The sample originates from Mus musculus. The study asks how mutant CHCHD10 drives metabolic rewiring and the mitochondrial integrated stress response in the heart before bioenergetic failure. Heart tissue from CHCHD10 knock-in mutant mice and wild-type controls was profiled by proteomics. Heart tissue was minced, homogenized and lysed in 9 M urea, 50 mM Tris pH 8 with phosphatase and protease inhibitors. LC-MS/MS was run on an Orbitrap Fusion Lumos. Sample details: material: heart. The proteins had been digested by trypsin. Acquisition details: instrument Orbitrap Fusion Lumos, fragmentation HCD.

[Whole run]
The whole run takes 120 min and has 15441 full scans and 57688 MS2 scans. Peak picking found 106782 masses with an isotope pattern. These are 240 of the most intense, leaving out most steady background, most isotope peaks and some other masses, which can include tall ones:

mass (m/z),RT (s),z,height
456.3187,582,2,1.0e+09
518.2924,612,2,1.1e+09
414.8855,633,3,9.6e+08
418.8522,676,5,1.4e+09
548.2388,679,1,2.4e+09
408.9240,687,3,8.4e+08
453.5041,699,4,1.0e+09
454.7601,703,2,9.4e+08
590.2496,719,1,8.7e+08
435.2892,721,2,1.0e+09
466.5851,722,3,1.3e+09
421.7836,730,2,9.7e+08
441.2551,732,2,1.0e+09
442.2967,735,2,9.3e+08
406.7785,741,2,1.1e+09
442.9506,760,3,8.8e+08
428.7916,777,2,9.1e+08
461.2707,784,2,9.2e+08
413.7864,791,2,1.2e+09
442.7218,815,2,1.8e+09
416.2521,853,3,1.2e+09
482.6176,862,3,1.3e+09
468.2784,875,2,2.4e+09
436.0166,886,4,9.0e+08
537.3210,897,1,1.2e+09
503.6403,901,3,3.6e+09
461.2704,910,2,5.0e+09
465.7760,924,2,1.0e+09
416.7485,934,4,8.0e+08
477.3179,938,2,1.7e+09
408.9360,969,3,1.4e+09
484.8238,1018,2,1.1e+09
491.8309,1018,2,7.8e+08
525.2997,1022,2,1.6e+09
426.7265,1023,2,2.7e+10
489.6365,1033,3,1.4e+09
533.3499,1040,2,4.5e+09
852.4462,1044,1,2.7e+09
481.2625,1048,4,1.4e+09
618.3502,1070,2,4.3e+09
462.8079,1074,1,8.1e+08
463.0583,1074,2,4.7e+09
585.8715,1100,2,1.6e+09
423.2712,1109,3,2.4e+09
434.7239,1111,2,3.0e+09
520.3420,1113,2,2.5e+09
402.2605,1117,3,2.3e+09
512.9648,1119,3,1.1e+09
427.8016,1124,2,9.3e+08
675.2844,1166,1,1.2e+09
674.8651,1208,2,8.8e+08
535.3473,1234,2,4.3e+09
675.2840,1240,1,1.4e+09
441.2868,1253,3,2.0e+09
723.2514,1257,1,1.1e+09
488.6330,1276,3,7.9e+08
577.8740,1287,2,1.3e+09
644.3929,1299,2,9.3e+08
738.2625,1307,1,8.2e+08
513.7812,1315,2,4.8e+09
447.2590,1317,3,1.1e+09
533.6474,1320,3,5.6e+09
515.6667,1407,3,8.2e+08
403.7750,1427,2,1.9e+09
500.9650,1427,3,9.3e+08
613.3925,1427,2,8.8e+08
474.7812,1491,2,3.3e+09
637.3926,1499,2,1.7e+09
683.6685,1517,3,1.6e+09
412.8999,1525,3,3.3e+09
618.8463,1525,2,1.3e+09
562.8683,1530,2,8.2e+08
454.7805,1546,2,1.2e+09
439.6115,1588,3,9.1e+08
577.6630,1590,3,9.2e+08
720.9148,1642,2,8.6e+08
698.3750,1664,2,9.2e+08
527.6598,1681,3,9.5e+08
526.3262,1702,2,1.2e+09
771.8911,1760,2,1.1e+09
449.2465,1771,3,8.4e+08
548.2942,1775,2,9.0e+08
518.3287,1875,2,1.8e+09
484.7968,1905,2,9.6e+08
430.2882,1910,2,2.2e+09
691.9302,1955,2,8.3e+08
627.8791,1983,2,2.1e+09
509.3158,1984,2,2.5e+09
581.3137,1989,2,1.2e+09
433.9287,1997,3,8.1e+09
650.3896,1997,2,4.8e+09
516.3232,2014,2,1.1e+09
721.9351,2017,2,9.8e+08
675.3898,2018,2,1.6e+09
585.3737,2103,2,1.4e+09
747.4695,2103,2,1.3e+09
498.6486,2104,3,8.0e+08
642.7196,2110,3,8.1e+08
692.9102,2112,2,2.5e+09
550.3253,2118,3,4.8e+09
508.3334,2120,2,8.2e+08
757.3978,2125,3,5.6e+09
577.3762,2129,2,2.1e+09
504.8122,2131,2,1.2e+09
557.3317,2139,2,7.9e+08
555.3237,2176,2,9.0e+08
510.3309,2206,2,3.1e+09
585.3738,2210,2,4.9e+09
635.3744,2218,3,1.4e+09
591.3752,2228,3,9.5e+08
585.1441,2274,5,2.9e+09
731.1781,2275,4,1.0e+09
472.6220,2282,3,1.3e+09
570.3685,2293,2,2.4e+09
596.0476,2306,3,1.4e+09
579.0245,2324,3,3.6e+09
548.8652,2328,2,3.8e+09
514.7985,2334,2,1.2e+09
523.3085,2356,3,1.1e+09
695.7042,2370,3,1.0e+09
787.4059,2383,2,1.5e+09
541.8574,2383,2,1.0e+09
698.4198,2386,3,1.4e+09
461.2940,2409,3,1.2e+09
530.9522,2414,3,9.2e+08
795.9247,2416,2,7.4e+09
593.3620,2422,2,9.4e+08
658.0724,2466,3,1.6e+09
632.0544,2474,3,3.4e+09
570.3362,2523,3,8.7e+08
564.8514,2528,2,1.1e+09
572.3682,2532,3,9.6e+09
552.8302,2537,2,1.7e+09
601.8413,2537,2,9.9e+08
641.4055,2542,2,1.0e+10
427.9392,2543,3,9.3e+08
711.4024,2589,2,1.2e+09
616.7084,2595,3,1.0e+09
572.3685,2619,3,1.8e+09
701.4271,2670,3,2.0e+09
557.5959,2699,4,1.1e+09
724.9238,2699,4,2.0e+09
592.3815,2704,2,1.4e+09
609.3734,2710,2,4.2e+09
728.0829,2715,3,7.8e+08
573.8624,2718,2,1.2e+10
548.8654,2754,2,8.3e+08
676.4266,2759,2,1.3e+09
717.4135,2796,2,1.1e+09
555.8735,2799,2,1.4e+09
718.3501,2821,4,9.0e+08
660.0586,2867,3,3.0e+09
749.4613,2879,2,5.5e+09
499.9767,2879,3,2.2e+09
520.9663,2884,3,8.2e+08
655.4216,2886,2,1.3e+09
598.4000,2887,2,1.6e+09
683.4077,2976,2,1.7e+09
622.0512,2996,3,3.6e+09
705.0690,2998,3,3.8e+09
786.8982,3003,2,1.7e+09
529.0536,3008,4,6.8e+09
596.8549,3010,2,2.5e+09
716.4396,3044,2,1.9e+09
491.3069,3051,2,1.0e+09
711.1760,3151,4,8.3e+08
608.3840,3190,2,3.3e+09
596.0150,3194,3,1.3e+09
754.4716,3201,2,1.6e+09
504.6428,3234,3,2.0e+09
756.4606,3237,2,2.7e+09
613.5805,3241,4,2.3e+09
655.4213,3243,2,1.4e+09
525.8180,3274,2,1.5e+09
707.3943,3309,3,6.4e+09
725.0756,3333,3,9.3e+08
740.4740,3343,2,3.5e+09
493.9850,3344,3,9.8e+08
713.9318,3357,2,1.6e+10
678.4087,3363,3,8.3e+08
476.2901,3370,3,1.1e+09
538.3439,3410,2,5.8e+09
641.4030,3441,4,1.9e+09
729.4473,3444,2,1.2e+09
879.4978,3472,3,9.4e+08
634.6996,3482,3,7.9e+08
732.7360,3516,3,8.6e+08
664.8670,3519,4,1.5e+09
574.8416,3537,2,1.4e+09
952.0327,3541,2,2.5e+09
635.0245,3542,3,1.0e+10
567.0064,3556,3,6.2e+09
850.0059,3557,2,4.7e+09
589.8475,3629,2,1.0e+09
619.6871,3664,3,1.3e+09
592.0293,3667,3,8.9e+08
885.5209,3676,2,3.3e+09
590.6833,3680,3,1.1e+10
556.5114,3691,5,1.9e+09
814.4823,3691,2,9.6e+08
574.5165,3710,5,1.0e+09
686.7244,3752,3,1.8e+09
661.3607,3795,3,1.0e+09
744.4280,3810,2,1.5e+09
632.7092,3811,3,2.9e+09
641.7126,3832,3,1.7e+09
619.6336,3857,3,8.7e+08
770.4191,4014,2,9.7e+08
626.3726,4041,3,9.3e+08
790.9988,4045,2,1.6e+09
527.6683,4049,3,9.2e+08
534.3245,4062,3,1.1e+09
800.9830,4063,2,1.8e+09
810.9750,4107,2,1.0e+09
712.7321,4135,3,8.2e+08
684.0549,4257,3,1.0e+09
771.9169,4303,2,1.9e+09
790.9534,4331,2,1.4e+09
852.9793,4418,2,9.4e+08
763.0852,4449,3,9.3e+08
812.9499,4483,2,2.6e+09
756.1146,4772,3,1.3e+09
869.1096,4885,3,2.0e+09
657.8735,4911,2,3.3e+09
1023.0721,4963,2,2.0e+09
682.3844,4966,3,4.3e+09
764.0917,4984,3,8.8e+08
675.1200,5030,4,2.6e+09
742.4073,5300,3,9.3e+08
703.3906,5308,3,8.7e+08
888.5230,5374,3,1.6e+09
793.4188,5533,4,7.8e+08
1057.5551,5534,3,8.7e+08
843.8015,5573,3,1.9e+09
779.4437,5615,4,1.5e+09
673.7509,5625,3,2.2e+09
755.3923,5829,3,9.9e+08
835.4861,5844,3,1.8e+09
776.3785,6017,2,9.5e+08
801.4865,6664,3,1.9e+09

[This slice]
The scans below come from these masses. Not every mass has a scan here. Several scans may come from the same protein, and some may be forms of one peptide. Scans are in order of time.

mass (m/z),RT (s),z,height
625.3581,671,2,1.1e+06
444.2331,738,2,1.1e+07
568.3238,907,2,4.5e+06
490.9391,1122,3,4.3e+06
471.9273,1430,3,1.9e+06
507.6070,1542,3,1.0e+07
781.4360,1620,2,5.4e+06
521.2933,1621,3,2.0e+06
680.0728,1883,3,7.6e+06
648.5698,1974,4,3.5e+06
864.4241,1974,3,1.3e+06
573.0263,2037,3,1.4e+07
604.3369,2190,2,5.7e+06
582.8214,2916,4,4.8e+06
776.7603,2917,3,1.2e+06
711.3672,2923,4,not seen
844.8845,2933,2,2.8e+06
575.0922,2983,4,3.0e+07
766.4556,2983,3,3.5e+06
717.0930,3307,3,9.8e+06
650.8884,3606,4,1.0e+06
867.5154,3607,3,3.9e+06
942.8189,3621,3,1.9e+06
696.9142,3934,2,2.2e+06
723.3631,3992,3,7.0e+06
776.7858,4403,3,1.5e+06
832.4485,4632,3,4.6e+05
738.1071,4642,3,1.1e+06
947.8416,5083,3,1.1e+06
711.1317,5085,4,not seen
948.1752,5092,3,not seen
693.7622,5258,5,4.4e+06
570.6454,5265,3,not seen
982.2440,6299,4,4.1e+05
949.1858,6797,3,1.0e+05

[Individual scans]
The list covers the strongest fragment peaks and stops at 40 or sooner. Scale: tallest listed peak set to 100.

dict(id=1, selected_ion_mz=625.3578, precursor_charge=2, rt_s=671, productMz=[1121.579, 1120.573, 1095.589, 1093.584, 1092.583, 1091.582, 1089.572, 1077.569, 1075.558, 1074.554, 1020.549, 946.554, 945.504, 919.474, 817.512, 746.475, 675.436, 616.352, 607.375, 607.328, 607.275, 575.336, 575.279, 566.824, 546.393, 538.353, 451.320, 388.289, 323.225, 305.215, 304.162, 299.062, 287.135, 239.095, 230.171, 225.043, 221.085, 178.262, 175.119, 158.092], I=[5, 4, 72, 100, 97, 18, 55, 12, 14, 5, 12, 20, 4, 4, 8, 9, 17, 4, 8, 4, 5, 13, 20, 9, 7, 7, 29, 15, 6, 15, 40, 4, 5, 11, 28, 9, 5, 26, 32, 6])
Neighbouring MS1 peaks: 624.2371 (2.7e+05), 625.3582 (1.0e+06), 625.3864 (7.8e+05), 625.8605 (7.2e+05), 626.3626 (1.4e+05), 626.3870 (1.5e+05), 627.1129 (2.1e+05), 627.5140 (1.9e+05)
Ranked matches:
1) K(+304.21)LEAAEER, 0.50
2) (+304.21)-KLEAAEER, 0.35
3) something else, 0.15
Too few site-determining ions to place the modification firmly.
Peak annotations under the best match:
- y2, 304.162
- y1, 175.119
- b6, 946.554
- y5, 575.279
- b3, 675.436
- intact tag, 305.215
- b4, 746.475
- b5, 817.512
- b2, 546.393
- y1-NH3, 158.092
- y2-NH3, 287.135
- p-H2O^2, 616.352

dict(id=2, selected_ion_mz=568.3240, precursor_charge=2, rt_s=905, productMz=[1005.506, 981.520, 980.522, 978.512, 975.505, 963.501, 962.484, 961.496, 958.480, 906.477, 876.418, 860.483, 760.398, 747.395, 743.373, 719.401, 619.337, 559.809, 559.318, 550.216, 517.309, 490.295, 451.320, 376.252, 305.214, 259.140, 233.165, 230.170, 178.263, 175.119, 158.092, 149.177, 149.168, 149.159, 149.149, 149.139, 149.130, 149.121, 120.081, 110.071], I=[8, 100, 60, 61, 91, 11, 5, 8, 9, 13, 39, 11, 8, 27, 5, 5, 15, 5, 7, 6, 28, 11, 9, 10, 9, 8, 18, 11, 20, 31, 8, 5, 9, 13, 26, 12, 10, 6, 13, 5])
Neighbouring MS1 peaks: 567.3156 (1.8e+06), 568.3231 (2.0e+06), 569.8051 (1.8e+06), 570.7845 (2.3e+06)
Ranked matches:
1) (+304.21)-ANEQLTR, 0.99
Peak annotations:
- y1, 175.119
- y4, 517.309
- b4, 747.395
- b3, 619.337
- b5, 860.483
- b2, 490.295
- b1, 376.252
- intact tag, 305.214
- y2-NH3, 259.140
- y6, 760.398
- y1-NH3, 158.092
- p-H2O^2, 559.318
- a4, 719.401
- y6-NH3, 743.373
- p-NH3^2, 559.809

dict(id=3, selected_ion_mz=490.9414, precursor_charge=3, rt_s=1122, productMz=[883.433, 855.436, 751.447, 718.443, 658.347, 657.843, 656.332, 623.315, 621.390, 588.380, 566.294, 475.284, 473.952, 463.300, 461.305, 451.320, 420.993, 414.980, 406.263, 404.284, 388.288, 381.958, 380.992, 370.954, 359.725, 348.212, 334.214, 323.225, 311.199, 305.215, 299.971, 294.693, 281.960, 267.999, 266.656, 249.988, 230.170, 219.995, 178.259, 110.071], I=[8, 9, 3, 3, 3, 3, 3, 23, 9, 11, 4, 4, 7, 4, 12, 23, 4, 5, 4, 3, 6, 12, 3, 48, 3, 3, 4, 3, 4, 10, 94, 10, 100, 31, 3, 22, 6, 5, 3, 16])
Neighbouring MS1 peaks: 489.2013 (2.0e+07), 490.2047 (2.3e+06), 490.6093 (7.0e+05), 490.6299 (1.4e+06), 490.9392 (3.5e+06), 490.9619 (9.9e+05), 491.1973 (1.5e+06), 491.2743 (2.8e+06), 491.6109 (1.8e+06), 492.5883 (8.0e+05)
Ranked matches:
1) (+304.21)-TC(+57.02)GPYHK(+304.21), 0.99
Peak annotations:
- y1, 451.320
- b3, 623.315
- immonium H, 110.071
- y2, 588.380
- intact tag, 305.215
- y2^2, 294.693
- a5, 855.436
- b5, 883.433
- b2, 566.294
- b1, 406.263
- y3, 751.447

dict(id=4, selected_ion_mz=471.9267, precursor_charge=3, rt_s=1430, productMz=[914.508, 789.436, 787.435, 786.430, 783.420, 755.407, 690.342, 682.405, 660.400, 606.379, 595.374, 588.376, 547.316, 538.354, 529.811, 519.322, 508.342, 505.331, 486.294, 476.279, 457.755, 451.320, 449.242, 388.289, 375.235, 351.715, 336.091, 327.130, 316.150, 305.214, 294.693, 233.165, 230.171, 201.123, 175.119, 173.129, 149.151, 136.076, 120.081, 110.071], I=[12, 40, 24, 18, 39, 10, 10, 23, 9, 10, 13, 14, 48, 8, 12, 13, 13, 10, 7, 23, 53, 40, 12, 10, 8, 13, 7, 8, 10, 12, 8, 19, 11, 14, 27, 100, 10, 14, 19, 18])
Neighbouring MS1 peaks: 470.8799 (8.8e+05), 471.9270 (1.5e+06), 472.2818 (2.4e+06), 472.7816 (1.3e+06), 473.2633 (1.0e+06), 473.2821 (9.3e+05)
Ranked matches:
1) SLDAIPDNHK(+304.21), 0.99
Peak annotations:
- a2, 173.129
- y5^2, 457.755
- y1, 451.320
- immonium H, 110.071
- y2, 588.376
- b2, 201.123
- y3^2, 351.715
- y5-NH3^2, 449.242
- y5, 914.508
- intact tag, 305.214
- b3, 316.150
- y2^2, 294.693
- internal-PDN, 327.130

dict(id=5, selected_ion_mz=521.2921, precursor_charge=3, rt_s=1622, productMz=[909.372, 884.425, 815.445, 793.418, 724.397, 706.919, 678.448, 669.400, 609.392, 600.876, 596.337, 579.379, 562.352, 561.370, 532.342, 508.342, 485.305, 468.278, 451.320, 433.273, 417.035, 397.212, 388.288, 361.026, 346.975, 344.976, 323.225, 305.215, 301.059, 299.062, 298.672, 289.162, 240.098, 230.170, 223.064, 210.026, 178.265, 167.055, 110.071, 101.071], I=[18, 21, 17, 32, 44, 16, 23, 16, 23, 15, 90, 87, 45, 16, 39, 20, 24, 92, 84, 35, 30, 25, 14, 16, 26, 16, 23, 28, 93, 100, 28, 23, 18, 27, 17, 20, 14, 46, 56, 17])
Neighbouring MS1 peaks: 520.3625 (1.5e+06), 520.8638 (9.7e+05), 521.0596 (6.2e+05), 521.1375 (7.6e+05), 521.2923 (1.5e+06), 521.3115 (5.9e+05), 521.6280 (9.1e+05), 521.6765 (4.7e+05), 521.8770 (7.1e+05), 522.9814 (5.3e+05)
Ranked matches:
1) (+304.21)-YQQC(+57.02)VQK(+304.21), 0.99
Peak annotations:
- b1, 468.278
- b2, 596.337
- y2, 579.379
- y1, 451.320
- y2-NH3, 562.352
- b3, 724.397
- intact tag, 305.215
- y3, 678.448
- b4, 884.425
- immonium Q, 101.071
- y2-H2O, 561.370

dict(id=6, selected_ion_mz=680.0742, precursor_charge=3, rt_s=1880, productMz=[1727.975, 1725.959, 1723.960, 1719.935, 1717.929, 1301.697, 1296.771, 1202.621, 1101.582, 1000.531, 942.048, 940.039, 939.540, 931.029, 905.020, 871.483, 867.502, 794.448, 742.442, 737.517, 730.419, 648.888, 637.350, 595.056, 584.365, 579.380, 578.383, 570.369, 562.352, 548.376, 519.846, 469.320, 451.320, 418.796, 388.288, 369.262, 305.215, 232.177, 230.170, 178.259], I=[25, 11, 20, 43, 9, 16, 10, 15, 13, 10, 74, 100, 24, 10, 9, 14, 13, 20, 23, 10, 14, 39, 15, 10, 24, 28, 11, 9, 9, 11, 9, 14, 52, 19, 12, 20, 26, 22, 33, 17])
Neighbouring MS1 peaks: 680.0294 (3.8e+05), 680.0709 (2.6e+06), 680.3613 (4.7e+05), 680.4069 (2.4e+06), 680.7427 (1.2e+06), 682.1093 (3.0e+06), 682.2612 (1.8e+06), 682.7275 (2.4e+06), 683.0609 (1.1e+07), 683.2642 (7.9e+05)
Ranked matches:
1) (+304.21)-K(+304.21)VTTEEYQK(+304.21), 0.99
Peak annotations:
- y1, 451.320
- b6^2, 648.888
- y2, 579.380
- intact tag, 305.215
- b5^2, 584.365
- y3, 742.442
- b8^2, 794.448
- b1^2, 369.262
- b2^2, 418.796
- y8, 1301.697
- y7, 1202.621
- b3^2, 469.320
- y4, 871.483
- b7^2, 730.419
- y6, 1101.582
- y5, 1000.531
- b6, 1296.771
- b1, 737.517
- b4^2, 519.846
- y2-NH3, 562.352

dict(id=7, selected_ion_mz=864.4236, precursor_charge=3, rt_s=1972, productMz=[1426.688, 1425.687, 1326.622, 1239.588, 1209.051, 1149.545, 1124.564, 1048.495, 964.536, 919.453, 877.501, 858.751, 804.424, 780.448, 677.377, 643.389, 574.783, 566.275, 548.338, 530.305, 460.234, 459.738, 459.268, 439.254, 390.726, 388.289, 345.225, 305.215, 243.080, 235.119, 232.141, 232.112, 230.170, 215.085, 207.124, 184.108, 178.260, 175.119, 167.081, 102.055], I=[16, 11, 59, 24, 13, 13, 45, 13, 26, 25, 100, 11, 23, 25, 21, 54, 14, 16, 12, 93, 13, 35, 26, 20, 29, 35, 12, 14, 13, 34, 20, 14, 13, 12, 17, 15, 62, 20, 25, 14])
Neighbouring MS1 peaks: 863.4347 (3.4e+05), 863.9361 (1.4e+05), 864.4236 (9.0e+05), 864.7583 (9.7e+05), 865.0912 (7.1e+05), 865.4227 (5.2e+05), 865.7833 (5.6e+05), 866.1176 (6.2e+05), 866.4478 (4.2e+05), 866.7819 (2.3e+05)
Ranked matches:
1) QMEK(+304.21)DETVSDC(+57.02)SPHIANIGR, 0.99
Peak annotations:
- y8, 877.501
- y5, 530.305
- y12, 1326.622
- y6, 643.389
- y10, 1124.564
- b5-H2O^2, 459.738
- internal-PH, 235.119
- y7^2, 390.726
- y4, 459.268
- y9, 964.536
- y7, 780.448
- b5-NH3, 919.453
- y11, 1239.588
- b4-NH3, 804.424
- internal-EK(+304.21)D, 677.377
- y1, 175.119
- y2, 232.141
- y8^2, 439.254
- internal-PH-CO, 207.124
- y13 isotope, 1426.688
- a2, 232.112
- immonium E, 102.055
- b7-H2O^2, 574.783
- intact tag, 305.215
- b2-NH3, 243.080
- b7-NH3, 1149.545
- b6-NH3, 1048.495
- b5-NH3^2, 460.234
- y3, 345.225
- internal-K(+304.21)D, 548.338
- p-NH3^3, 858.751
- y13, 1425.687

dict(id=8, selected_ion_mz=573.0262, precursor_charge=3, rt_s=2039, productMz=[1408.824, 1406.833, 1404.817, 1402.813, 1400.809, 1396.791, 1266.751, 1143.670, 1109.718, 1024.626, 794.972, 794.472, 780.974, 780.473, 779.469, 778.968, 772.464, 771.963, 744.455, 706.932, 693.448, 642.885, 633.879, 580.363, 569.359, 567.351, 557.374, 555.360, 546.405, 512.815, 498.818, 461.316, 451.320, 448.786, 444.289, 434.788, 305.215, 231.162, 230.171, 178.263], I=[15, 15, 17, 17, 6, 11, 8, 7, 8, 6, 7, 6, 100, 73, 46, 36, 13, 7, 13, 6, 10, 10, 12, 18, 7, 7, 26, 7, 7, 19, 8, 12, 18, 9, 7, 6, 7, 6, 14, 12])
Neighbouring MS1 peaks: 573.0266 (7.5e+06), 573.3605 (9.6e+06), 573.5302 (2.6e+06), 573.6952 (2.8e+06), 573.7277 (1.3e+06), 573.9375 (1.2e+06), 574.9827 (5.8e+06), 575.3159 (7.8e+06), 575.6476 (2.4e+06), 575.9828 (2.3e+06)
Ranked matches:
1) (+304.21)-RLPPQQIEK(+304.21), 0.99
Peak annotations:
- b2-NH3, 557.374
- b6^2, 512.815
- y1, 451.320
- y2, 580.363
- b1, 461.316
- b8^2, 633.879
- y3, 693.448
- b5^2, 448.786
- b8, 1266.751
- y7, 1143.670
- intact tag, 305.215
- p-NH3^3, 567.351
- b7^2, 569.359
- a2, 546.405
- b1^2, 231.162
- b6, 1024.626

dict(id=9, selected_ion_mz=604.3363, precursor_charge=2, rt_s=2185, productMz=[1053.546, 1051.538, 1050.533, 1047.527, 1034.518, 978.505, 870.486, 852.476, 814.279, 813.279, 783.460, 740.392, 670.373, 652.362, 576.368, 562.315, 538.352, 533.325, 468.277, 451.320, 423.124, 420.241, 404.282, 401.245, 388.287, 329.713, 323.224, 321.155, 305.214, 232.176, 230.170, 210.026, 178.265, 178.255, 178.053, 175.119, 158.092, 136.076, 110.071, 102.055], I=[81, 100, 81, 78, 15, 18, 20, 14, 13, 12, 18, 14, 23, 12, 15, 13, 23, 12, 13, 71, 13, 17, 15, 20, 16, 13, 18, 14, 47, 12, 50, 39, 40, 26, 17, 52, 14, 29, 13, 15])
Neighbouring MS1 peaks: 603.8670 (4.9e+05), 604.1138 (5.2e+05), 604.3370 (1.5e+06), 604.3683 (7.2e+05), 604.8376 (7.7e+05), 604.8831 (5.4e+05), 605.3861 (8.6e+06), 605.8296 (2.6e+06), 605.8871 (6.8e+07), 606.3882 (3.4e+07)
Ranked matches:
1) (+304.21)-YTTLSYR, 0.99
Peak annotations:
- y1, 175.119
- intact tag, 305.214
- immonium Y, 136.076
- b3, 670.373
- b5, 870.486
- b4, 783.460
- y1-NH3, 158.092
- y2-NH3, 321.155
- b5-H2O, 852.476
- y6, 740.392
- b1, 468.277
- b3-H2O, 652.362

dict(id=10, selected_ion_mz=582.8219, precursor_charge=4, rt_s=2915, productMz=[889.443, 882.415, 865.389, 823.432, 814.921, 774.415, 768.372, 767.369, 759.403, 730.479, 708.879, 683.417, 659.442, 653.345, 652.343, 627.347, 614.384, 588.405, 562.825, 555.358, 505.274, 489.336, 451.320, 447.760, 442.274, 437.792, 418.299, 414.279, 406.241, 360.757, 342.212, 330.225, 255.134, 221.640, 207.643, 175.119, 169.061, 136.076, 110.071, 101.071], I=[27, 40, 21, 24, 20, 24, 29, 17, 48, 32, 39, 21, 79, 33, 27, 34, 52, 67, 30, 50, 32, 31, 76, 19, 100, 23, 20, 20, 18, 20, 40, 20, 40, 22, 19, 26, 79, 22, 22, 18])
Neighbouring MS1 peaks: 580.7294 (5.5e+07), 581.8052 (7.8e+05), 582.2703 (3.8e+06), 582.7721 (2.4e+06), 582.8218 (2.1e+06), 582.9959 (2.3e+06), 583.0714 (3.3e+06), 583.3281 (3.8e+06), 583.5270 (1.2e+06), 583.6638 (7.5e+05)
Ranked matches:
1) (+304.21)-HLQQTYEASMDK(+304.21)LR, 0.99
Peak annotations:
- b1, 442.274
- b2, 555.358
- y10^2, 759.403
- b3^2, 342.212
- y9^2, 708.879
- y8^2, 627.347
- y7^2, 562.825
- y1, 175.119
- y11^2, 823.432
- immonium Y, 136.076
- b1^2, 221.640
- immonium H, 110.071
- b3, 683.417
- a1, 414.279
- y3^2, 360.757
- y11-NH3^2, 814.921
- b5-H2O^2, 447.760
- immonium Q, 101.071
- b4^2, 406.241

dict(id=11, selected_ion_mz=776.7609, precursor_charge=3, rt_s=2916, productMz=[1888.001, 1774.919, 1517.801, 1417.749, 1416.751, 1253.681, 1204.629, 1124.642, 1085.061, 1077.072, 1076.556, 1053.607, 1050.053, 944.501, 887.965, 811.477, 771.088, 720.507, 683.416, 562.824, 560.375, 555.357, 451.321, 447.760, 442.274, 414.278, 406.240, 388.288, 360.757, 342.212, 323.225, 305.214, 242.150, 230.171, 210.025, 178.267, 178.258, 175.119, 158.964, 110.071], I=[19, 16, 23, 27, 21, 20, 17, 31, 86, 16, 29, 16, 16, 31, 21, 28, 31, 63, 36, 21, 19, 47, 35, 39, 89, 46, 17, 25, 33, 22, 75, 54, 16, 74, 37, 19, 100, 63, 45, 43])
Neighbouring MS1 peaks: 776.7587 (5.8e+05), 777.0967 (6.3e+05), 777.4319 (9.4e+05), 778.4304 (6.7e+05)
The same neutral mass as scan 10, at another charge and at about the same time. Shared peaks include scan 10's b1, b2, b3, b3^2, b4^2, y1, y3^2 and y7^2.
Ranked matches:
1) (+304.21)-HLQQTYEASMDK(+304.21)LR, 0.99
Peak annotations:
- b1, 442.274
- y1, 175.119
- y3, 720.507
- intact tag, 305.214
- b2, 555.357
- a1, 414.278
- immonium H, 110.071
- b5-H2O^2, 447.760
- b3, 683.416
- y3^2, 360.757
- p-NH3^3, 771.088
- y7, 1124.642
- b4, 811.477
- y9 isotope, 1417.749
- y10, 1517.801
- b3^2, 342.212
- y7^2, 562.824
- y9, 1416.751
- y8, 1253.681
- b4^2, 406.240
- b7, 1204.629
- internal-LQ, 242.150
- y6, 1053.607

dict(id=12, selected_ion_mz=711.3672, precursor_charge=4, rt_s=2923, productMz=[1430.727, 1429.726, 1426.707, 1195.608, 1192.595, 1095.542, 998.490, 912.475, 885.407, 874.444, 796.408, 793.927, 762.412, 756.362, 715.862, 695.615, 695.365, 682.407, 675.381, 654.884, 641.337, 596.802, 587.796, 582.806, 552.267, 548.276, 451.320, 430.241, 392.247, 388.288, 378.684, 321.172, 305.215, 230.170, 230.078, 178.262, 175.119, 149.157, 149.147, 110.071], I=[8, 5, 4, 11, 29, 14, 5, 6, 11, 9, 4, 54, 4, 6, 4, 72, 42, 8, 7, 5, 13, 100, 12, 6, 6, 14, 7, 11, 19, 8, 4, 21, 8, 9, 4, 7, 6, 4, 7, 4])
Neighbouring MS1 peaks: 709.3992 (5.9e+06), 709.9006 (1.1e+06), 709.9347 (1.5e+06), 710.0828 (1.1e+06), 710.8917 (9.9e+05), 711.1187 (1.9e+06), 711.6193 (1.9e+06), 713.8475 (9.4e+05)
Ranked matches:
1) (+304.21)-SPWSNK(+304.21)YDPPLEDGAM(+15.99)PSAR, 0.90
Peak annotations:
- p-CH4SO^4 isotope, 695.615
- b8^2, 793.927
- p-CH4SO^4, 695.365
- y12-CH4SO, 1192.595
- b1, 392.247
- y11-CH4SO, 1095.542
- y7-CH4SO, 641.337
- y4, 430.241
- y9-CH4SO, 885.407
- intact tag, 305.215
- b3, 675.381
- y8-CH4SO, 756.362
- y1, 175.119
- b6^2, 654.884
- y10-CH4SO, 998.490
- b4, 762.412

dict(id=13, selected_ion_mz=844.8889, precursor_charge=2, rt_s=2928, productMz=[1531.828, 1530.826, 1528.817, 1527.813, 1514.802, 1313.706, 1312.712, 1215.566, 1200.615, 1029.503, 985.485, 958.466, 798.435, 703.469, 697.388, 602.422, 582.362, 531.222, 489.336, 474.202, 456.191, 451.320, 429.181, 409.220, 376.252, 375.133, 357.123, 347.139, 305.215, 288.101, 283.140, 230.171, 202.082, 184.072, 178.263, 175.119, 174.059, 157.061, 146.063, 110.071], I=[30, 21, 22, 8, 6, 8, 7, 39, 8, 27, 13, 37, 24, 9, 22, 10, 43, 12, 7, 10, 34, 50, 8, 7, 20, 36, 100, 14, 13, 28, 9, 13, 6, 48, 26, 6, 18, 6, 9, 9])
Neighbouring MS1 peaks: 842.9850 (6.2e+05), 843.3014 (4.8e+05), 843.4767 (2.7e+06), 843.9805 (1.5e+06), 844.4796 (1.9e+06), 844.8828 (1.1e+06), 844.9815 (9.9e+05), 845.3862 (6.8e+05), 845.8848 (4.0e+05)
Ranked matches:
1) (+42.01)-MNSVGEAC(+57.02)TDMK(+304.21), 0.99
Peak annotations:
- b3-H2O, 357.123
- y1, 451.320
- internal-NS-H2O, 184.072
- y2, 582.362
- y8, 1215.566
- y5, 958.466
- b3, 375.133
- b4-H2O, 456.191
- b2, 288.101
- y6, 1029.503
- y4, 798.435
- y3, 697.388
- b1, 174.059
- a3, 347.139
- intact tag, 305.215
- b5, 531.222
- b4, 474.202
- a1, 146.063
- internal-NS, 202.082

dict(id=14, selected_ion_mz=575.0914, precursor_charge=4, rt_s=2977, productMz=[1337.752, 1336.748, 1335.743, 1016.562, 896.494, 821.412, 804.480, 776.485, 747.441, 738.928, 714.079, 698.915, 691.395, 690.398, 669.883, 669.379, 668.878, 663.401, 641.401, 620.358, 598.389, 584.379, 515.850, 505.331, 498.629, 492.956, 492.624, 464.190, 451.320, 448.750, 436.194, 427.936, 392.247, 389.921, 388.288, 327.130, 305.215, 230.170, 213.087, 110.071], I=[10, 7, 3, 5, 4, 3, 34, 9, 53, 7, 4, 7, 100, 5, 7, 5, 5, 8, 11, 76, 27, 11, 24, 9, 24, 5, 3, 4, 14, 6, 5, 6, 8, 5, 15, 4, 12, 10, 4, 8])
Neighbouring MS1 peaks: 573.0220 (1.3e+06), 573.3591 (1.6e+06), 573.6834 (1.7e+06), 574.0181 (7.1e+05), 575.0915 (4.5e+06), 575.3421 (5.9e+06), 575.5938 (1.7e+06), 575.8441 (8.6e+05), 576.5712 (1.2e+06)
Ranked matches:
1) (+304.21)-SLDAIPDNHK(+304.21)FK(+304.21), 0.99
Peak annotations:
- b4, 691.395
- b3, 620.358
- y7^2, 747.441
- b5, 804.480
- y2, 598.389
- y7^3, 498.629
- y3^2, 515.850
- y1, 451.320
- intact tag, 305.215
- y5^2, 641.401
- y4^2, 584.379
- a5, 776.485
- b2, 505.331
- immonium H, 110.071
- b1, 392.247
- a4, 663.401
- y7-NH3^2, 738.928
- y6^2, 698.915
- y5^3, 427.936
- y4^3, 389.921
- b7, 1016.562
- y6-NH3^2, 690.398
- internal-PDN, 327.130
- internal-PDNHK(+304.21), 896.494
- internal-PDNH, 464.190
- internal-PD, 213.087

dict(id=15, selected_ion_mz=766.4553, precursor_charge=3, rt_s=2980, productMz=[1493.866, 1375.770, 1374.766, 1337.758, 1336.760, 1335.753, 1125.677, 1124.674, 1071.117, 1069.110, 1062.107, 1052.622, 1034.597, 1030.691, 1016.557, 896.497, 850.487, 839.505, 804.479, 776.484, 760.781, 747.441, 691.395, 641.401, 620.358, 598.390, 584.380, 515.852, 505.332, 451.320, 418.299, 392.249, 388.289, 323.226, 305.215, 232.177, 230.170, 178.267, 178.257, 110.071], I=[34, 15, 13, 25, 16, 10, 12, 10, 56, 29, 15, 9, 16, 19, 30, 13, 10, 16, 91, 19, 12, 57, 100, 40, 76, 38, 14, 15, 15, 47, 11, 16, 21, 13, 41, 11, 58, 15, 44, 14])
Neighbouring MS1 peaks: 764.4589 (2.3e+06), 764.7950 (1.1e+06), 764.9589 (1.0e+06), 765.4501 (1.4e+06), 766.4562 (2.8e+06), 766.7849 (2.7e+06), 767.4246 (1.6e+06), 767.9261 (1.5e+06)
The same neutral mass as scan 14, at another charge and at about the same time. Shared peaks include that scan's b5, b7, y1, y2, y3^2, y4^2, y5^2 and y7^2.
Ranked matches:
1) (+304.21)-SLDAIPDNHK(+304.21)FK(+304.21), 0.99
Peak annotations:
- b4, 691.395
- b5, 804.479
- b3, 620.358
- y7^2, 747.441
- y1, 451.320
- intact tag, 305.215
- y5^2, 641.401
- y2, 598.390
- y7, 1493.866
- b7, 1016.557
- y3, 1030.691
- a5, 776.484
- y9^2, 839.505
- b1, 392.249
- y3^2, 515.852
- b2, 505.332
- immonium H, 110.071
- y4^2, 584.380
- internal-PDNHK(+304.21), 896.497
- p-NH3^3, 760.781
- b10^2, 850.487

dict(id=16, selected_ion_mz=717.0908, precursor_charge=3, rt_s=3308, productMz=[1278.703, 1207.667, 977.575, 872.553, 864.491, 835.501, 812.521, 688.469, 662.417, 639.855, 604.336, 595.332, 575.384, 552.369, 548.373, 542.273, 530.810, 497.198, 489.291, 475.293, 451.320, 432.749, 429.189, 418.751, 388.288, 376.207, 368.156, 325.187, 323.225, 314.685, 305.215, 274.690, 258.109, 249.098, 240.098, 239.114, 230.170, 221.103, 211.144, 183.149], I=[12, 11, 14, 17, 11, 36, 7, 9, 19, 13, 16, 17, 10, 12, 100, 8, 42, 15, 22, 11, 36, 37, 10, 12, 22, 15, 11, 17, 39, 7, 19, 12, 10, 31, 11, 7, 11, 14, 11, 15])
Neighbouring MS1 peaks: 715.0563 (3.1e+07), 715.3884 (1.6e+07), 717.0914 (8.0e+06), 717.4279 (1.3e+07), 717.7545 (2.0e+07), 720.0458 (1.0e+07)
Ranked matches:
1) QQQEILAAK(+304.21)PWTK(+304.21), 0.85
2) something else, 0.15
Peak annotations:
- y1, 451.320
- y4, 835.501
- intact tag, 305.215
- b4-NH3, 497.198
- y2, 552.369
- b2-NH3, 240.098
- b3-NH3, 368.156
- b2-H2O, 239.114

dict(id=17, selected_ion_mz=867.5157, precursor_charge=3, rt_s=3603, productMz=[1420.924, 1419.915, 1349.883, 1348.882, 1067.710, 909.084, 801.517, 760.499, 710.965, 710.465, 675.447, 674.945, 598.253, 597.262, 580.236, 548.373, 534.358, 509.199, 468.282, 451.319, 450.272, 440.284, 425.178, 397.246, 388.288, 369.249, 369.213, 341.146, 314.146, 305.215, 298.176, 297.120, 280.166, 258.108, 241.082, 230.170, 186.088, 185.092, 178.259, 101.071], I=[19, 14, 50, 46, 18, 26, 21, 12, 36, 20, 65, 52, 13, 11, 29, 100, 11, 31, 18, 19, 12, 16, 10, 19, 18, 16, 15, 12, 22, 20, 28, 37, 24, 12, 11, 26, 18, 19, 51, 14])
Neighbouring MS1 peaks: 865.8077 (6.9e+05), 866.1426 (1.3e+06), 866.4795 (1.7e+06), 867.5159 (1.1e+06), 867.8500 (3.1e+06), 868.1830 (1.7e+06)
Ranked matches:
1) QGQETAVAPSLVAPALSK(+304.21)PK(+304.21), 0.90
Peak annotations:
- y2, 548.373
- y7^2 isotope, 675.447
- y7^2, 674.945
- y7 isotope, 1349.883
- y7, 1348.882
- b3-NH3, 297.120
- internal-PSL, 298.176
- internal-PSL-H2O, 280.166
- b3, 314.146
- internal-PALSK(+304.21), 801.517
- y8^2, 710.465
- intact tag, 305.215
- y8 isotope, 1420.924
- internal-PSLV, 397.246
- internal-PS, 185.092
- y1, 451.319
- b2, 186.088
- y4, 1067.710
- internal-PSLVA, 468.282
- internal-APSL, 369.213
- y8, 1419.915
- a1, 101.071
- b6-NH3, 598.253
- internal-QE, 258.108
- y4^2, 534.358
- b6-H2O, 597.262
- b4-H2O, 425.178

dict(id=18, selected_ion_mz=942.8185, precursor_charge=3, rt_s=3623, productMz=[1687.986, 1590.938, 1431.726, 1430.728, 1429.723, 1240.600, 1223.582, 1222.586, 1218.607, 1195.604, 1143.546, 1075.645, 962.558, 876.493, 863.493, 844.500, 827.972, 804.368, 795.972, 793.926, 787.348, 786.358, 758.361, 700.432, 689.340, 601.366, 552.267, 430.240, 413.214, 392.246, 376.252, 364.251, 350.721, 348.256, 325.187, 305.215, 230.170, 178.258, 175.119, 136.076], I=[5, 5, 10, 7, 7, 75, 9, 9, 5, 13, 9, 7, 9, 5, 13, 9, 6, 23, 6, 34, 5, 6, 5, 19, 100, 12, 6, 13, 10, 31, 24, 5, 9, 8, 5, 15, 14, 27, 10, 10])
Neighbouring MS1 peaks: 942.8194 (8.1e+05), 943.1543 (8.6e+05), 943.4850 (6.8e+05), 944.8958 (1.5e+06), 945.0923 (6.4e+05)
Relative to scan 12, this peptide measures about 16.01 Da lighter. Shared peaks include that scan's b1, b8^2, y1 and y4.
Ranked matches:
1) (+304.21)-SPWSNK(+304.21)YDPPLEDGAMPSAR, 0.90
Peak annotations:
- y7, 689.340
- y12, 1240.600
- b8^2, 793.926
- b1, 392.246
- y8, 804.368
- intact tag, 305.215
- y4, 430.240
- y4-NH3, 413.214
- immonium Y, 136.076
- y1, 175.119
- y12-NH3, 1223.582
- y12-H2O, 1222.586
- y11, 1143.546
- internal-PPLED, 552.267
- y8-H2O, 786.358
- a1, 364.251
- y8-NH3, 787.348
Likely also present: (+304.21)-APQVYVLPPPAEEM(+15.99)TK(+304.21)K(+304.21), 3+, precursor 942.89. Ions: b3 601.366, b4 700.432, b5 863.493, b6 962.558, b7 1075.645

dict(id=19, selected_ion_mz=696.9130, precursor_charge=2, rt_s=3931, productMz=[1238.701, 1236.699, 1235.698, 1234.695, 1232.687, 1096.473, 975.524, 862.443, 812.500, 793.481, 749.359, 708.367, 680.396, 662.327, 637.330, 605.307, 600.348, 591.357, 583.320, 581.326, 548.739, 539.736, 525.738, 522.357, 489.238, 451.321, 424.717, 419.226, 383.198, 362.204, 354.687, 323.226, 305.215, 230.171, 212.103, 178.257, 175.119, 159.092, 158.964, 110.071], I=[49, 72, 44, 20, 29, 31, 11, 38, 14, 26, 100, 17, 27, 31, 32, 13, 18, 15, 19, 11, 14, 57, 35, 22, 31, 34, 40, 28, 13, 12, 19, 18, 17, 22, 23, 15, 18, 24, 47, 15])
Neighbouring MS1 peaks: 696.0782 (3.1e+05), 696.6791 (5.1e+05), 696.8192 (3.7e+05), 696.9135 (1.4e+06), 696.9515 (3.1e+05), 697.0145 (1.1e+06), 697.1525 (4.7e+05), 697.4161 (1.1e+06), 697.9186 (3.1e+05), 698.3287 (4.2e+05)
Ranked matches:
1) (+304.21)-FEVIPQSIR, 0.90
Peak annotations:
- b3, 680.396
- b4, 793.481
- y5-NH3, 583.320
- y1, 175.119
- y5, 600.348
- intact tag, 305.215
- y7, 812.500
- b2, 581.326

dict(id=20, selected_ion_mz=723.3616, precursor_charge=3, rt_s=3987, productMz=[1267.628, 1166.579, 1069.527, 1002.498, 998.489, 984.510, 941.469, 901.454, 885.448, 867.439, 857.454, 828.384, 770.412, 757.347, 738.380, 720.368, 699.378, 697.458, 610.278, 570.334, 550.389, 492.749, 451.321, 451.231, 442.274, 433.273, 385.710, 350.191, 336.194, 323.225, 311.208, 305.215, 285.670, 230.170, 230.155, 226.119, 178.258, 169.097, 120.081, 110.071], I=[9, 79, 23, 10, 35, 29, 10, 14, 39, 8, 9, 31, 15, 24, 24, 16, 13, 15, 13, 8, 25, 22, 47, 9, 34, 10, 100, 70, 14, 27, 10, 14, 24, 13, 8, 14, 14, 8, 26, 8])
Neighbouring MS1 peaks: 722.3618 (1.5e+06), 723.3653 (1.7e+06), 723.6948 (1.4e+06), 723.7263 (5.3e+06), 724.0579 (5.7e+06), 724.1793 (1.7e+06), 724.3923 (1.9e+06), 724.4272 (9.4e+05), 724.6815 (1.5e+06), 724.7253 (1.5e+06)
Ranked matches:
1) (+304.21)-HQEAMTPAGLAFFQC(+57.02)R, 0.99
Peak annotations:
- b4^2, 385.710
- y10, 1166.579
- b3^2, 350.191
- y8, 998.489
- b1, 442.274
- y6, 828.384
- immonium F, 120.081
- b2^2, 285.670
- y5, 757.347
- y9, 1069.527
- b6-H2O^2, 492.749
- b4, 770.412
- intact tag, 305.215
- b5, 901.454
- internal-PAG, 226.119
- y4, 610.278
- b3, 699.378
- y7, 941.469
- b6, 1002.498
- y11, 1267.628
- b5^2, 451.231
- internal-PA, 169.097
- immonium H, 110.071
- b2, 570.334

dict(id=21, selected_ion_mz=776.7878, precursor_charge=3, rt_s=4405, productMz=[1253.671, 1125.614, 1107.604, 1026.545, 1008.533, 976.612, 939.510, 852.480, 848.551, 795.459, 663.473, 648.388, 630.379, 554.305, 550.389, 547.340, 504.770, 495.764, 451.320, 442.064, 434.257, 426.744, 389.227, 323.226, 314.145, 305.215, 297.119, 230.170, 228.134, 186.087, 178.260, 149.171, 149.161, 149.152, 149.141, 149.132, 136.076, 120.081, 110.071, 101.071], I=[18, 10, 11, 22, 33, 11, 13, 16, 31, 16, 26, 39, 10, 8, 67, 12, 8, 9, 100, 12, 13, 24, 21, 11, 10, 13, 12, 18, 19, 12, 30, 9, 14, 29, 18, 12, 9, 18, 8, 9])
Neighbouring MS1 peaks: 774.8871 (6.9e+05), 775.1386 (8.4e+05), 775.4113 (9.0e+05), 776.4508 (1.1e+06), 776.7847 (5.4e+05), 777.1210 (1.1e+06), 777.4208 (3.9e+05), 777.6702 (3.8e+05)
Ranked matches:
1) (+304.21)-ELTFGSSVQVQGQLVK(+304.21), 0.99
Peak annotations:
- y1, 451.320
- y2, 550.389
- b3, 648.388
- b7-H2O, 1008.533
- y5, 848.551
- y3, 663.473
- b7, 1026.545
- internal-VQ, 228.134
- b9, 1253.671
- immonium F, 120.081
- b4, 795.459
- b5, 852.480
- b6, 939.510
- intact tag, 305.215
- b1, 434.257
- b2, 547.340
- internal-QG, 186.087
- y6, 976.612
- b8-H2O, 1107.604
- internal-QGQ, 314.145
- b8, 1125.614
- b3-H2O, 630.379
- immonium Q, 101.071

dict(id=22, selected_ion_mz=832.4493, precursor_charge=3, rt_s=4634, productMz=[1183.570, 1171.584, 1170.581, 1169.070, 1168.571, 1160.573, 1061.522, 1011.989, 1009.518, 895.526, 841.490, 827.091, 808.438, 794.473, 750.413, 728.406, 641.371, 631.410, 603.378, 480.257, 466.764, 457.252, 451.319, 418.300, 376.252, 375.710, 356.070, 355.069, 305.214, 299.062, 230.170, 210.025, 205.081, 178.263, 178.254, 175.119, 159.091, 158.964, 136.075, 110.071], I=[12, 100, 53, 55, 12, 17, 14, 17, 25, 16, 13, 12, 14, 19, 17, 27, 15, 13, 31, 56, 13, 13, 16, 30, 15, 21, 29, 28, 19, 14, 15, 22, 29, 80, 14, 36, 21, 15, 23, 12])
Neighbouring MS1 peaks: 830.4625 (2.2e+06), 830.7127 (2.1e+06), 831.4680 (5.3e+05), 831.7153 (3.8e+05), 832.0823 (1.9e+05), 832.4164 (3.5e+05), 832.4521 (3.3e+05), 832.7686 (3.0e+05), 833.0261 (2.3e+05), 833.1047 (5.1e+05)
Ranked matches:
1) (+304.21)-IGQM(+15.99)LSIQDNSFISPQLQR, 0.90
Peak annotations:
- y1, 175.119
- b3, 603.378
- b1, 418.300
- y6, 728.406
- intact tag, 305.214
- b4, 750.413
- y5, 641.371
- y7, 841.490

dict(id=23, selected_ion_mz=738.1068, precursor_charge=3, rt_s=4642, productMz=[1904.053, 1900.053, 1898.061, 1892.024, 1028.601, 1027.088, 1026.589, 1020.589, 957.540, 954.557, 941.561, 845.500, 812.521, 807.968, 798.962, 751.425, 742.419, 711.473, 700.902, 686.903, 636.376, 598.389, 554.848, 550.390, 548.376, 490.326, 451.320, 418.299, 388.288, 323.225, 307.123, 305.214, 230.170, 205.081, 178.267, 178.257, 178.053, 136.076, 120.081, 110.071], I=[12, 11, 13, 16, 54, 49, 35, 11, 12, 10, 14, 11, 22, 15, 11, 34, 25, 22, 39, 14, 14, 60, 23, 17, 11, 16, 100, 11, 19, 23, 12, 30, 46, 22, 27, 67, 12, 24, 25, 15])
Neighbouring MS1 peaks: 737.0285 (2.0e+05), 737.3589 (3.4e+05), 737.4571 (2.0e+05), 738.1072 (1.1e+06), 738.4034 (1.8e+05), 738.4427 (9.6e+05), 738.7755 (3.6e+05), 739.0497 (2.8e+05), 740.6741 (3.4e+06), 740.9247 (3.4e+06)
Ranked matches:
1) (+304.21)-K(+304.21)LEEYETLFK(+304.21), 0.99
Peak annotations:
- y1, 451.320
- y2, 598.389
- b6^2, 700.902
- b7^2, 751.425
- intact tag, 305.214
- immonium F, 120.081
- b7-H2O^2, 742.419
- immonium Y, 136.076
- b4^2, 554.848
- y3, 711.473
- y4, 812.521
- b3^2, 490.326
- b8^2, 807.968
- y5, 941.561
- b5^2, 636.376
- b8-H2O^2, 798.962

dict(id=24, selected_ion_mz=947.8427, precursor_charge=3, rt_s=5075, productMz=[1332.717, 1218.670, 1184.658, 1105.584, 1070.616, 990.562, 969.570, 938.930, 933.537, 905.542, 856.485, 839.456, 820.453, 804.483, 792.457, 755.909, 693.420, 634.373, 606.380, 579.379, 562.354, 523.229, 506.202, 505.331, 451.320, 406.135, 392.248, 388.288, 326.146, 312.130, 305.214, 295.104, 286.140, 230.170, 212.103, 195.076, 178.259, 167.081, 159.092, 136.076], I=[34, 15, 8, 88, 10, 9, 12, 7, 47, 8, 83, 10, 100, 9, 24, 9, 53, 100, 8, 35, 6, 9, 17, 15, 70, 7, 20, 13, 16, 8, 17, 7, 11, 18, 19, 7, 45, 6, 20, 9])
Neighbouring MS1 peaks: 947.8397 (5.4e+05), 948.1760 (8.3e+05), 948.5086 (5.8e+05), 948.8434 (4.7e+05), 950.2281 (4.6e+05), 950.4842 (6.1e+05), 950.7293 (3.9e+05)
Ranked matches:
1) (+304.21)-SLEWIGDINPNNGGTIYNQK(+304.21), 0.99
Peak annotations:
- b3, 634.373
- b4, 820.453
- b7, 1105.584
- y4, 856.485
- y1, 451.320
- y3, 693.420
- b5, 933.537
- y2, 579.379
- b9, 1332.717
- a4, 792.457
- immonium W, 159.092
- b1, 392.248
- internal-NP, 212.103
- intact tag, 305.214
- internal-NPN, 326.146
- b2, 505.331
- b8, 1218.670
- y5, 969.570
- internal-IGD, 286.140
- y4-NH3, 839.456
- y6, 1070.616
- immonium Y, 136.076
- b6, 990.562
- y8, 1184.658
- a3, 606.380
- a5, 905.542
- y2-NH3, 562.354

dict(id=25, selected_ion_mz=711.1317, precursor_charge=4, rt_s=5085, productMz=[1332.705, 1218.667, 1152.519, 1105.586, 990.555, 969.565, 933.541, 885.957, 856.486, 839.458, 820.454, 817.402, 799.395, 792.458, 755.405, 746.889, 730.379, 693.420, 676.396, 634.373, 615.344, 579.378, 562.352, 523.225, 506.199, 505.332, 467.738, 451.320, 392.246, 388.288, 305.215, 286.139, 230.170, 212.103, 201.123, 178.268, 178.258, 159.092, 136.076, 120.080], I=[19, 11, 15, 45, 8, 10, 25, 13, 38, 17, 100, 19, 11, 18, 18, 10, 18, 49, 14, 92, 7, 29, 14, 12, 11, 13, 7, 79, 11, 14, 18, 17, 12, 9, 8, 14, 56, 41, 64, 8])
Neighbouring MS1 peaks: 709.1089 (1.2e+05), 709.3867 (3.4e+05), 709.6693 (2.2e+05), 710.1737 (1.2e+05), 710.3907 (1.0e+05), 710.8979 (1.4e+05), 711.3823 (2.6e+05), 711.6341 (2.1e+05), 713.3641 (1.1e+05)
The same neutral mass as scan 24, at another charge and at about the same time. Recurring here: that scan's b7, b8, b9, y1, y2, y3, y4 and y5.
Ranked matches:
1) (+304.21)-SLEWIGDINPNNGGTIYNQK(+304.21), 0.99
Peak annotations:
- b4, 820.454
- b3, 634.373
- y1, 451.320
- immonium Y, 136.076
- y3, 693.420
- b7, 1105.586
- immonium W, 159.092
- y4, 856.486
- y2, 579.378
- b5, 933.541
- b9, 1332.705
- a4, 792.458
- y11^2, 755.405
- intact tag, 305.215
- internal-IGD, 286.139
- y4-NH3, 839.458
- y3-NH3, 676.396
- y2-NH3, 562.352
- b2, 505.332
- b1, 392.246
- b8, 1218.667
- y11-NH3^2, 746.889
- y5, 969.565
- internal-NP, 212.103
- b6, 990.555

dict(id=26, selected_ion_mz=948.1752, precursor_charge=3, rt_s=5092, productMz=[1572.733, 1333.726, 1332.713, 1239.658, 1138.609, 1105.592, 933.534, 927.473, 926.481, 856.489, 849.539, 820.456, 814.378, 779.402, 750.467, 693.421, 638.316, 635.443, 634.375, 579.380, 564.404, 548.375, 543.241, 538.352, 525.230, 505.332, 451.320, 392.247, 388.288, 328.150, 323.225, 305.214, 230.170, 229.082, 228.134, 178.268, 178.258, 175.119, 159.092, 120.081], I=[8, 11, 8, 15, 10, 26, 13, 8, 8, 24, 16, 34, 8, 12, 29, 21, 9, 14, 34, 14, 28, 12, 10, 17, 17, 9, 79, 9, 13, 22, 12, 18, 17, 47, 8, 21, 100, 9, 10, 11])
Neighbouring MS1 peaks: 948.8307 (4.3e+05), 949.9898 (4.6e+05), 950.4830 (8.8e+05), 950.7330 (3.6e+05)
Ranked matches:
1) (+304.21)-SLEWIGDINPNNGGTIYNQK(+304.21) selected as M+1, 0.95
Peak annotations:
- y1, 451.320
- b3, 634.375
- b4, 820.456
- b7, 1105.592
- y4, 856.489
- y3, 693.421
- intact tag, 305.214
- y2, 579.380
- b5, 933.534
- b9 isotope, 1333.726
- immonium W, 159.092
- b2, 505.332
- b1, 392.247
- y14^2, 926.481
- b9, 1332.713

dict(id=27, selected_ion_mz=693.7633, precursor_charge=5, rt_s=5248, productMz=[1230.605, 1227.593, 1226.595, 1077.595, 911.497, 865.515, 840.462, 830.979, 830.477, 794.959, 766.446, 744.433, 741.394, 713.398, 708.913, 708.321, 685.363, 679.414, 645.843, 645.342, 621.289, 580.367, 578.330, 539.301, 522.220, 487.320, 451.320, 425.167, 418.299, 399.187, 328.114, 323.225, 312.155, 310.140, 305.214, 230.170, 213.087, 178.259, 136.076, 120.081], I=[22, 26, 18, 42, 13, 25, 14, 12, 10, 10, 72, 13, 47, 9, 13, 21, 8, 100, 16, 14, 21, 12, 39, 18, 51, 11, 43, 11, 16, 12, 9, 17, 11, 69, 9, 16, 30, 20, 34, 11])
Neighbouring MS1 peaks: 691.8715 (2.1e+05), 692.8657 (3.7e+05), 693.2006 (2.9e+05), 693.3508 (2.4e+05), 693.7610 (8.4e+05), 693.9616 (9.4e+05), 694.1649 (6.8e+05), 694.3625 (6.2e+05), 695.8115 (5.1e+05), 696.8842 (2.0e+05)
Ranked matches: unidentified

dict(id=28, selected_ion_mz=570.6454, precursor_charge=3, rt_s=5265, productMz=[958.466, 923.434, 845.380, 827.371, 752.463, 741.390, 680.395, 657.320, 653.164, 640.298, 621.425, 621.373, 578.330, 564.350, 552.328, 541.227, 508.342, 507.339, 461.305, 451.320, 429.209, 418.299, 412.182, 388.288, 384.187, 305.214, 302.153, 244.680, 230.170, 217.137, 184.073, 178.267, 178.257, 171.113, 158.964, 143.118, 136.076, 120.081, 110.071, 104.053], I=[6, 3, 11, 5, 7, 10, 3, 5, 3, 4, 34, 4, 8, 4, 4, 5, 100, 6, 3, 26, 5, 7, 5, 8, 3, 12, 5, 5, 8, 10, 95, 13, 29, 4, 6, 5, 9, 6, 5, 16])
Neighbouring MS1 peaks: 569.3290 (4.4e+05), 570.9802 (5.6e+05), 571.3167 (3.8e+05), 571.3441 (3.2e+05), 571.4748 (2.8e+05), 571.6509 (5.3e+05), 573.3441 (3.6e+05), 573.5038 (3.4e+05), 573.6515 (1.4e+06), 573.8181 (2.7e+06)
Ranked matches:
1) SGGNLEVMGLMLGK(+304.21), 0.99
Peak annotations:
- y2, 508.342
- b3-H2O, 184.073
- y3, 621.425
- y1, 451.320
- immonium M, 104.053
- intact tag, 305.214
- b9, 845.380
- y4, 752.463
- b10, 958.466
- b5, 429.209
- b9-H2O, 827.371
- b7, 657.320
- b5-NH3, 412.182
- internal-GL-CO, 143.118
- b6-NH3, 541.227
- internal-MGL, 302.153
- b7-NH3, 640.298
- internal-GL, 171.113

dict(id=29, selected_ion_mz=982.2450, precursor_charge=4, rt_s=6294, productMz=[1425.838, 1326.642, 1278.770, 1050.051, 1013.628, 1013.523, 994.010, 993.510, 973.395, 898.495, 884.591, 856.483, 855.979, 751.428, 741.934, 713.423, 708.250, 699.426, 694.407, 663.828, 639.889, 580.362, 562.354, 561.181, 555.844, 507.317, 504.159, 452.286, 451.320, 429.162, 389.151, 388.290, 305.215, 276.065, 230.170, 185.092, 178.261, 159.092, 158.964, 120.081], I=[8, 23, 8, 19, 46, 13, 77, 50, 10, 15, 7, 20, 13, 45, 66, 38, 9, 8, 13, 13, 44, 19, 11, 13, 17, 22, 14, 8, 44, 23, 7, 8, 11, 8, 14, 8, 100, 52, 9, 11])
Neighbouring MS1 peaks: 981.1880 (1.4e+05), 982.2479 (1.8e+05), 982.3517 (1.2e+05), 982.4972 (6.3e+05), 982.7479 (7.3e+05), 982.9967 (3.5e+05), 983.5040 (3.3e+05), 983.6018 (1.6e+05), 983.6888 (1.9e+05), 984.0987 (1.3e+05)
Ranked matches:
1) (+304.21)-FK(+304.21)EPPAFGPMC(+57.02)DLLWSDPSEDFGNEK(+304.21), 0.99
Peak annotations:
- b12^2 isotope, 994.010
- b8^2, 741.934
- immonium W, 159.092
- b12^2, 993.510
- b3, 1013.628
- y4, 751.428
- y1, 451.320
- b6^2, 639.889
- b7^2, 713.423
- internal-DPSE, 429.162
- y9, 1326.642
- b3^2, 507.317
- b10^2 isotope, 856.483
- b13^2, 1050.051
- y2, 580.362
- b4^2, 555.844
- y5, 898.495
- internal-PMC(+57.02)D, 504.159
- y9^2, 663.828
- y3, 694.407
- b10^2, 855.979
- y6, 1013.523
- intact tag, 305.215
- immonium F, 120.081
- y2-H2O, 562.354
- internal-PS, 185.092
- b7, 1425.838
- internal-C(+57.02)D, 276.065
- b1, 452.286
- b6, 1278.770
- b2, 884.591
- internal-C(+57.02)DL, 389.151

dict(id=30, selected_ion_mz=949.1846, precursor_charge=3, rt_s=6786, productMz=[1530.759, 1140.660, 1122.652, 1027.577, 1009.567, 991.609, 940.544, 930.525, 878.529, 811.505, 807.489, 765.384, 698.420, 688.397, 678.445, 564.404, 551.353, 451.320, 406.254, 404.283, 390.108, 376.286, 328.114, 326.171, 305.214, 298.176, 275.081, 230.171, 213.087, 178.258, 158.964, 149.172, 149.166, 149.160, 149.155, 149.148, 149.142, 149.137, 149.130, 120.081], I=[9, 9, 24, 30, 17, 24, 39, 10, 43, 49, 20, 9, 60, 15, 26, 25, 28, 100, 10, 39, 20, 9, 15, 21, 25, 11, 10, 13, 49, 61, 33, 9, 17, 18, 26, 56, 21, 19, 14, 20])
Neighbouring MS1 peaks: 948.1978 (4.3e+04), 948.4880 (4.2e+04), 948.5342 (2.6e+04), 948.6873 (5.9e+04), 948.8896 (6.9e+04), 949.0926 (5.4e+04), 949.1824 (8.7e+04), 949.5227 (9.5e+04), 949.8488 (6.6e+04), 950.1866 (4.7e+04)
Ranked matches:
1) (+304.21)-VFFIESIC(+57.02)NDPDIIAENIK(+304.21), 0.99
Peak annotations:
- y1, 451.320
- b3, 698.420
- b4, 811.505
- internal-DP, 213.087
- y5, 878.529
- b1, 404.283
- b5, 940.544
- b6, 1027.577
- b2, 551.353
- y3, 678.445
- y2, 564.404
- intact tag, 305.214
- y6, 991.609
- b7-H2O, 1122.652
- internal-PDI, 326.171
- internal-C(+57.02)ND, 390.108
- y4, 807.489
- immonium F, 120.081
- b6-H2O, 1009.567
- internal-DPD, 328.114
- internal-C(+57.02)N, 275.081
- b7, 1140.660
- a1, 376.286

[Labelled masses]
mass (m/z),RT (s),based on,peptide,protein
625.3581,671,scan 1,K(+304.21)LEAAEER (site uncertain),Stmn1 (or a close relative)
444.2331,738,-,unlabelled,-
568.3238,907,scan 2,(+304.21)-ANEQLTR,Chchd3
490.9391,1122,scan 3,(+304.21)-TC(+57.02)GPYHK(+304.21),Mrpl38
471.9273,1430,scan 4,SLDAIPDNHK(+304.21),Capzb
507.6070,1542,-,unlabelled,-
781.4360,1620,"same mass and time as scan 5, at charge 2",(+304.21)-YQQC(+57.02)VQK(+304.21),Triap1
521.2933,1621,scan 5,(+304.21)-YQQC(+57.02)VQK(+304.21),Triap1
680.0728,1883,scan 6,(+304.21)-K(+304.21)VTTEEYQK(+304.21),Chchd3
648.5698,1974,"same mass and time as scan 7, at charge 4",QMEK(+304.21)DETVSDC(+57.02)SPHIANIGR,Capzb
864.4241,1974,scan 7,QMEK(+304.21)DETVSDC(+57.02)SPHIANIGR,Capzb
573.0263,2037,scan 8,(+304.21)-RLPPQQIEK(+304.21),Capzb
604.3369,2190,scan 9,(+304.21)-YTTLSYR,Aak1 (or a close relative)
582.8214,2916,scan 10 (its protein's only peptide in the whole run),(+304.21)-HLQQTYEASMDK(+304.21)LR,Myzap (rests on one peptide)
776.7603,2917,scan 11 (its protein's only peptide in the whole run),(+304.21)-HLQQTYEASMDK(+304.21)LR,Myzap (rests on one peptide)
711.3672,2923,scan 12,(+304.21)-SPWSNK(+304.21)YDPPLEDGAM(+15.99)PSAR,Capzb
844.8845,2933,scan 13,(+42.01)-MNSVGEAC(+57.02)TDMK(+304.21),Triap1
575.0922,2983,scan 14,(+304.21)-SLDAIPDNHK(+304.21)FK(+304.21),Capzb
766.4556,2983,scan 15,(+304.21)-SLDAIPDNHK(+304.21)FK(+304.21),Capzb
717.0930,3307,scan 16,QQQEILAAK(+304.21)PWTK(+304.21),Cops5
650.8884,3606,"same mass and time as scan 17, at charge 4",QGQETAVAPSLVAPALSK(+304.21)PK(+304.21),Mapre1
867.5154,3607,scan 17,QGQETAVAPSLVAPALSK(+304.21)PK(+304.21),Mapre1
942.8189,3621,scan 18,(+304.21)-SPWSNK(+304.21)YDPPLEDGAMPSAR,Capzb
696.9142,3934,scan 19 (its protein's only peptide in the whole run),(+304.21)-FEVIPQSIR,Tm9sf4 (rests on one peptide)
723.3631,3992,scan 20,(+304.21)-HQEAMTPAGLAFFQC(+57.02)R,Mrpl38
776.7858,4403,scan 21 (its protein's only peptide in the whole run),(+304.21)-ELTFGSSVQVQGQLVK(+304.21),Nars2 (rests on one peptide)
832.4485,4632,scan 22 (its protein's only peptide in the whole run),(+304.21)-IGQM(+15.99)LSIQDNSFISPQLQR,Coq8b (rests on one peptide)
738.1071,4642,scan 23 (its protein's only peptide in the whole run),(+304.21)-K(+304.21)LEEYETLFK(+304.21),Dab2ip (rests on one peptide)
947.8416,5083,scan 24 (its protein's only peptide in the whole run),(+304.21)-SLEWIGDINPNNGGTIYNQK(+304.21),Ighv1-18 (rests on one peptide)
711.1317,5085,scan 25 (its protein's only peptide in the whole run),(+304.21)-SLEWIGDINPNNGGTIYNQK(+304.21),Ighv1-18 (rests on one peptide)
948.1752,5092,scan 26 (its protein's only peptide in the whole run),(+304.21)-SLEWIGDINPNNGGTIYNQK(+304.21) selected as M+1,Ighv1-18 (rests on one peptide)
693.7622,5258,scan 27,unlabelled,-
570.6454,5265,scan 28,SGGNLEVMGLMLGK(+304.21),Cops5
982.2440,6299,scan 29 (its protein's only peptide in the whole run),(+304.21)-FK(+304.21)EPPAFGPMC(+57.02)DLLWSDPSEDFGNEK(+304.21),Ppp3cb (rests on one peptide)
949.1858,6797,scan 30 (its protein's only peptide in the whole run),(+304.21)-VFFIESIC(+57.02)NDPDIIAENIK(+304.21),Pfkfb1 (rests on one peptide)

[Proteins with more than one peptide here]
- Scans 2 and 6: 2 peptides of MICOS complex subunit Mic19 (Chchd3, Q9CRB9). These scans cover residues 98-104 and 157-165 of its 227 residues.
- Scans 3 and 20: 2 peptides of Large ribosomal subunit protein mL38 (Mrpl38, Q8K2M0). These scans cover residues 142-148 and 307-322 of its 380 residues.
- Scans 4, 7, 8, 12, 14, 15 and 18: 5 peptides of F-actin-capping protein subunit beta (Capzb, P47757). These scans cover residues 15-23, 73-92, 196-215 and 245-256 of its 277 residues.
- Scans 5 and 13: 2 peptides of TP53-regulated inhibitor of apoptosis 1 (Triap1, Q9D8Z2). These scans cover residues 1-12 and 44-50 of its 76 residues.
- Scans 16 and 28: 2 peptides of COP9 signalosome complex subunit 5 (Cops5, O35864). These scans cover residues 35-47 and 71-84 of its 334 residues.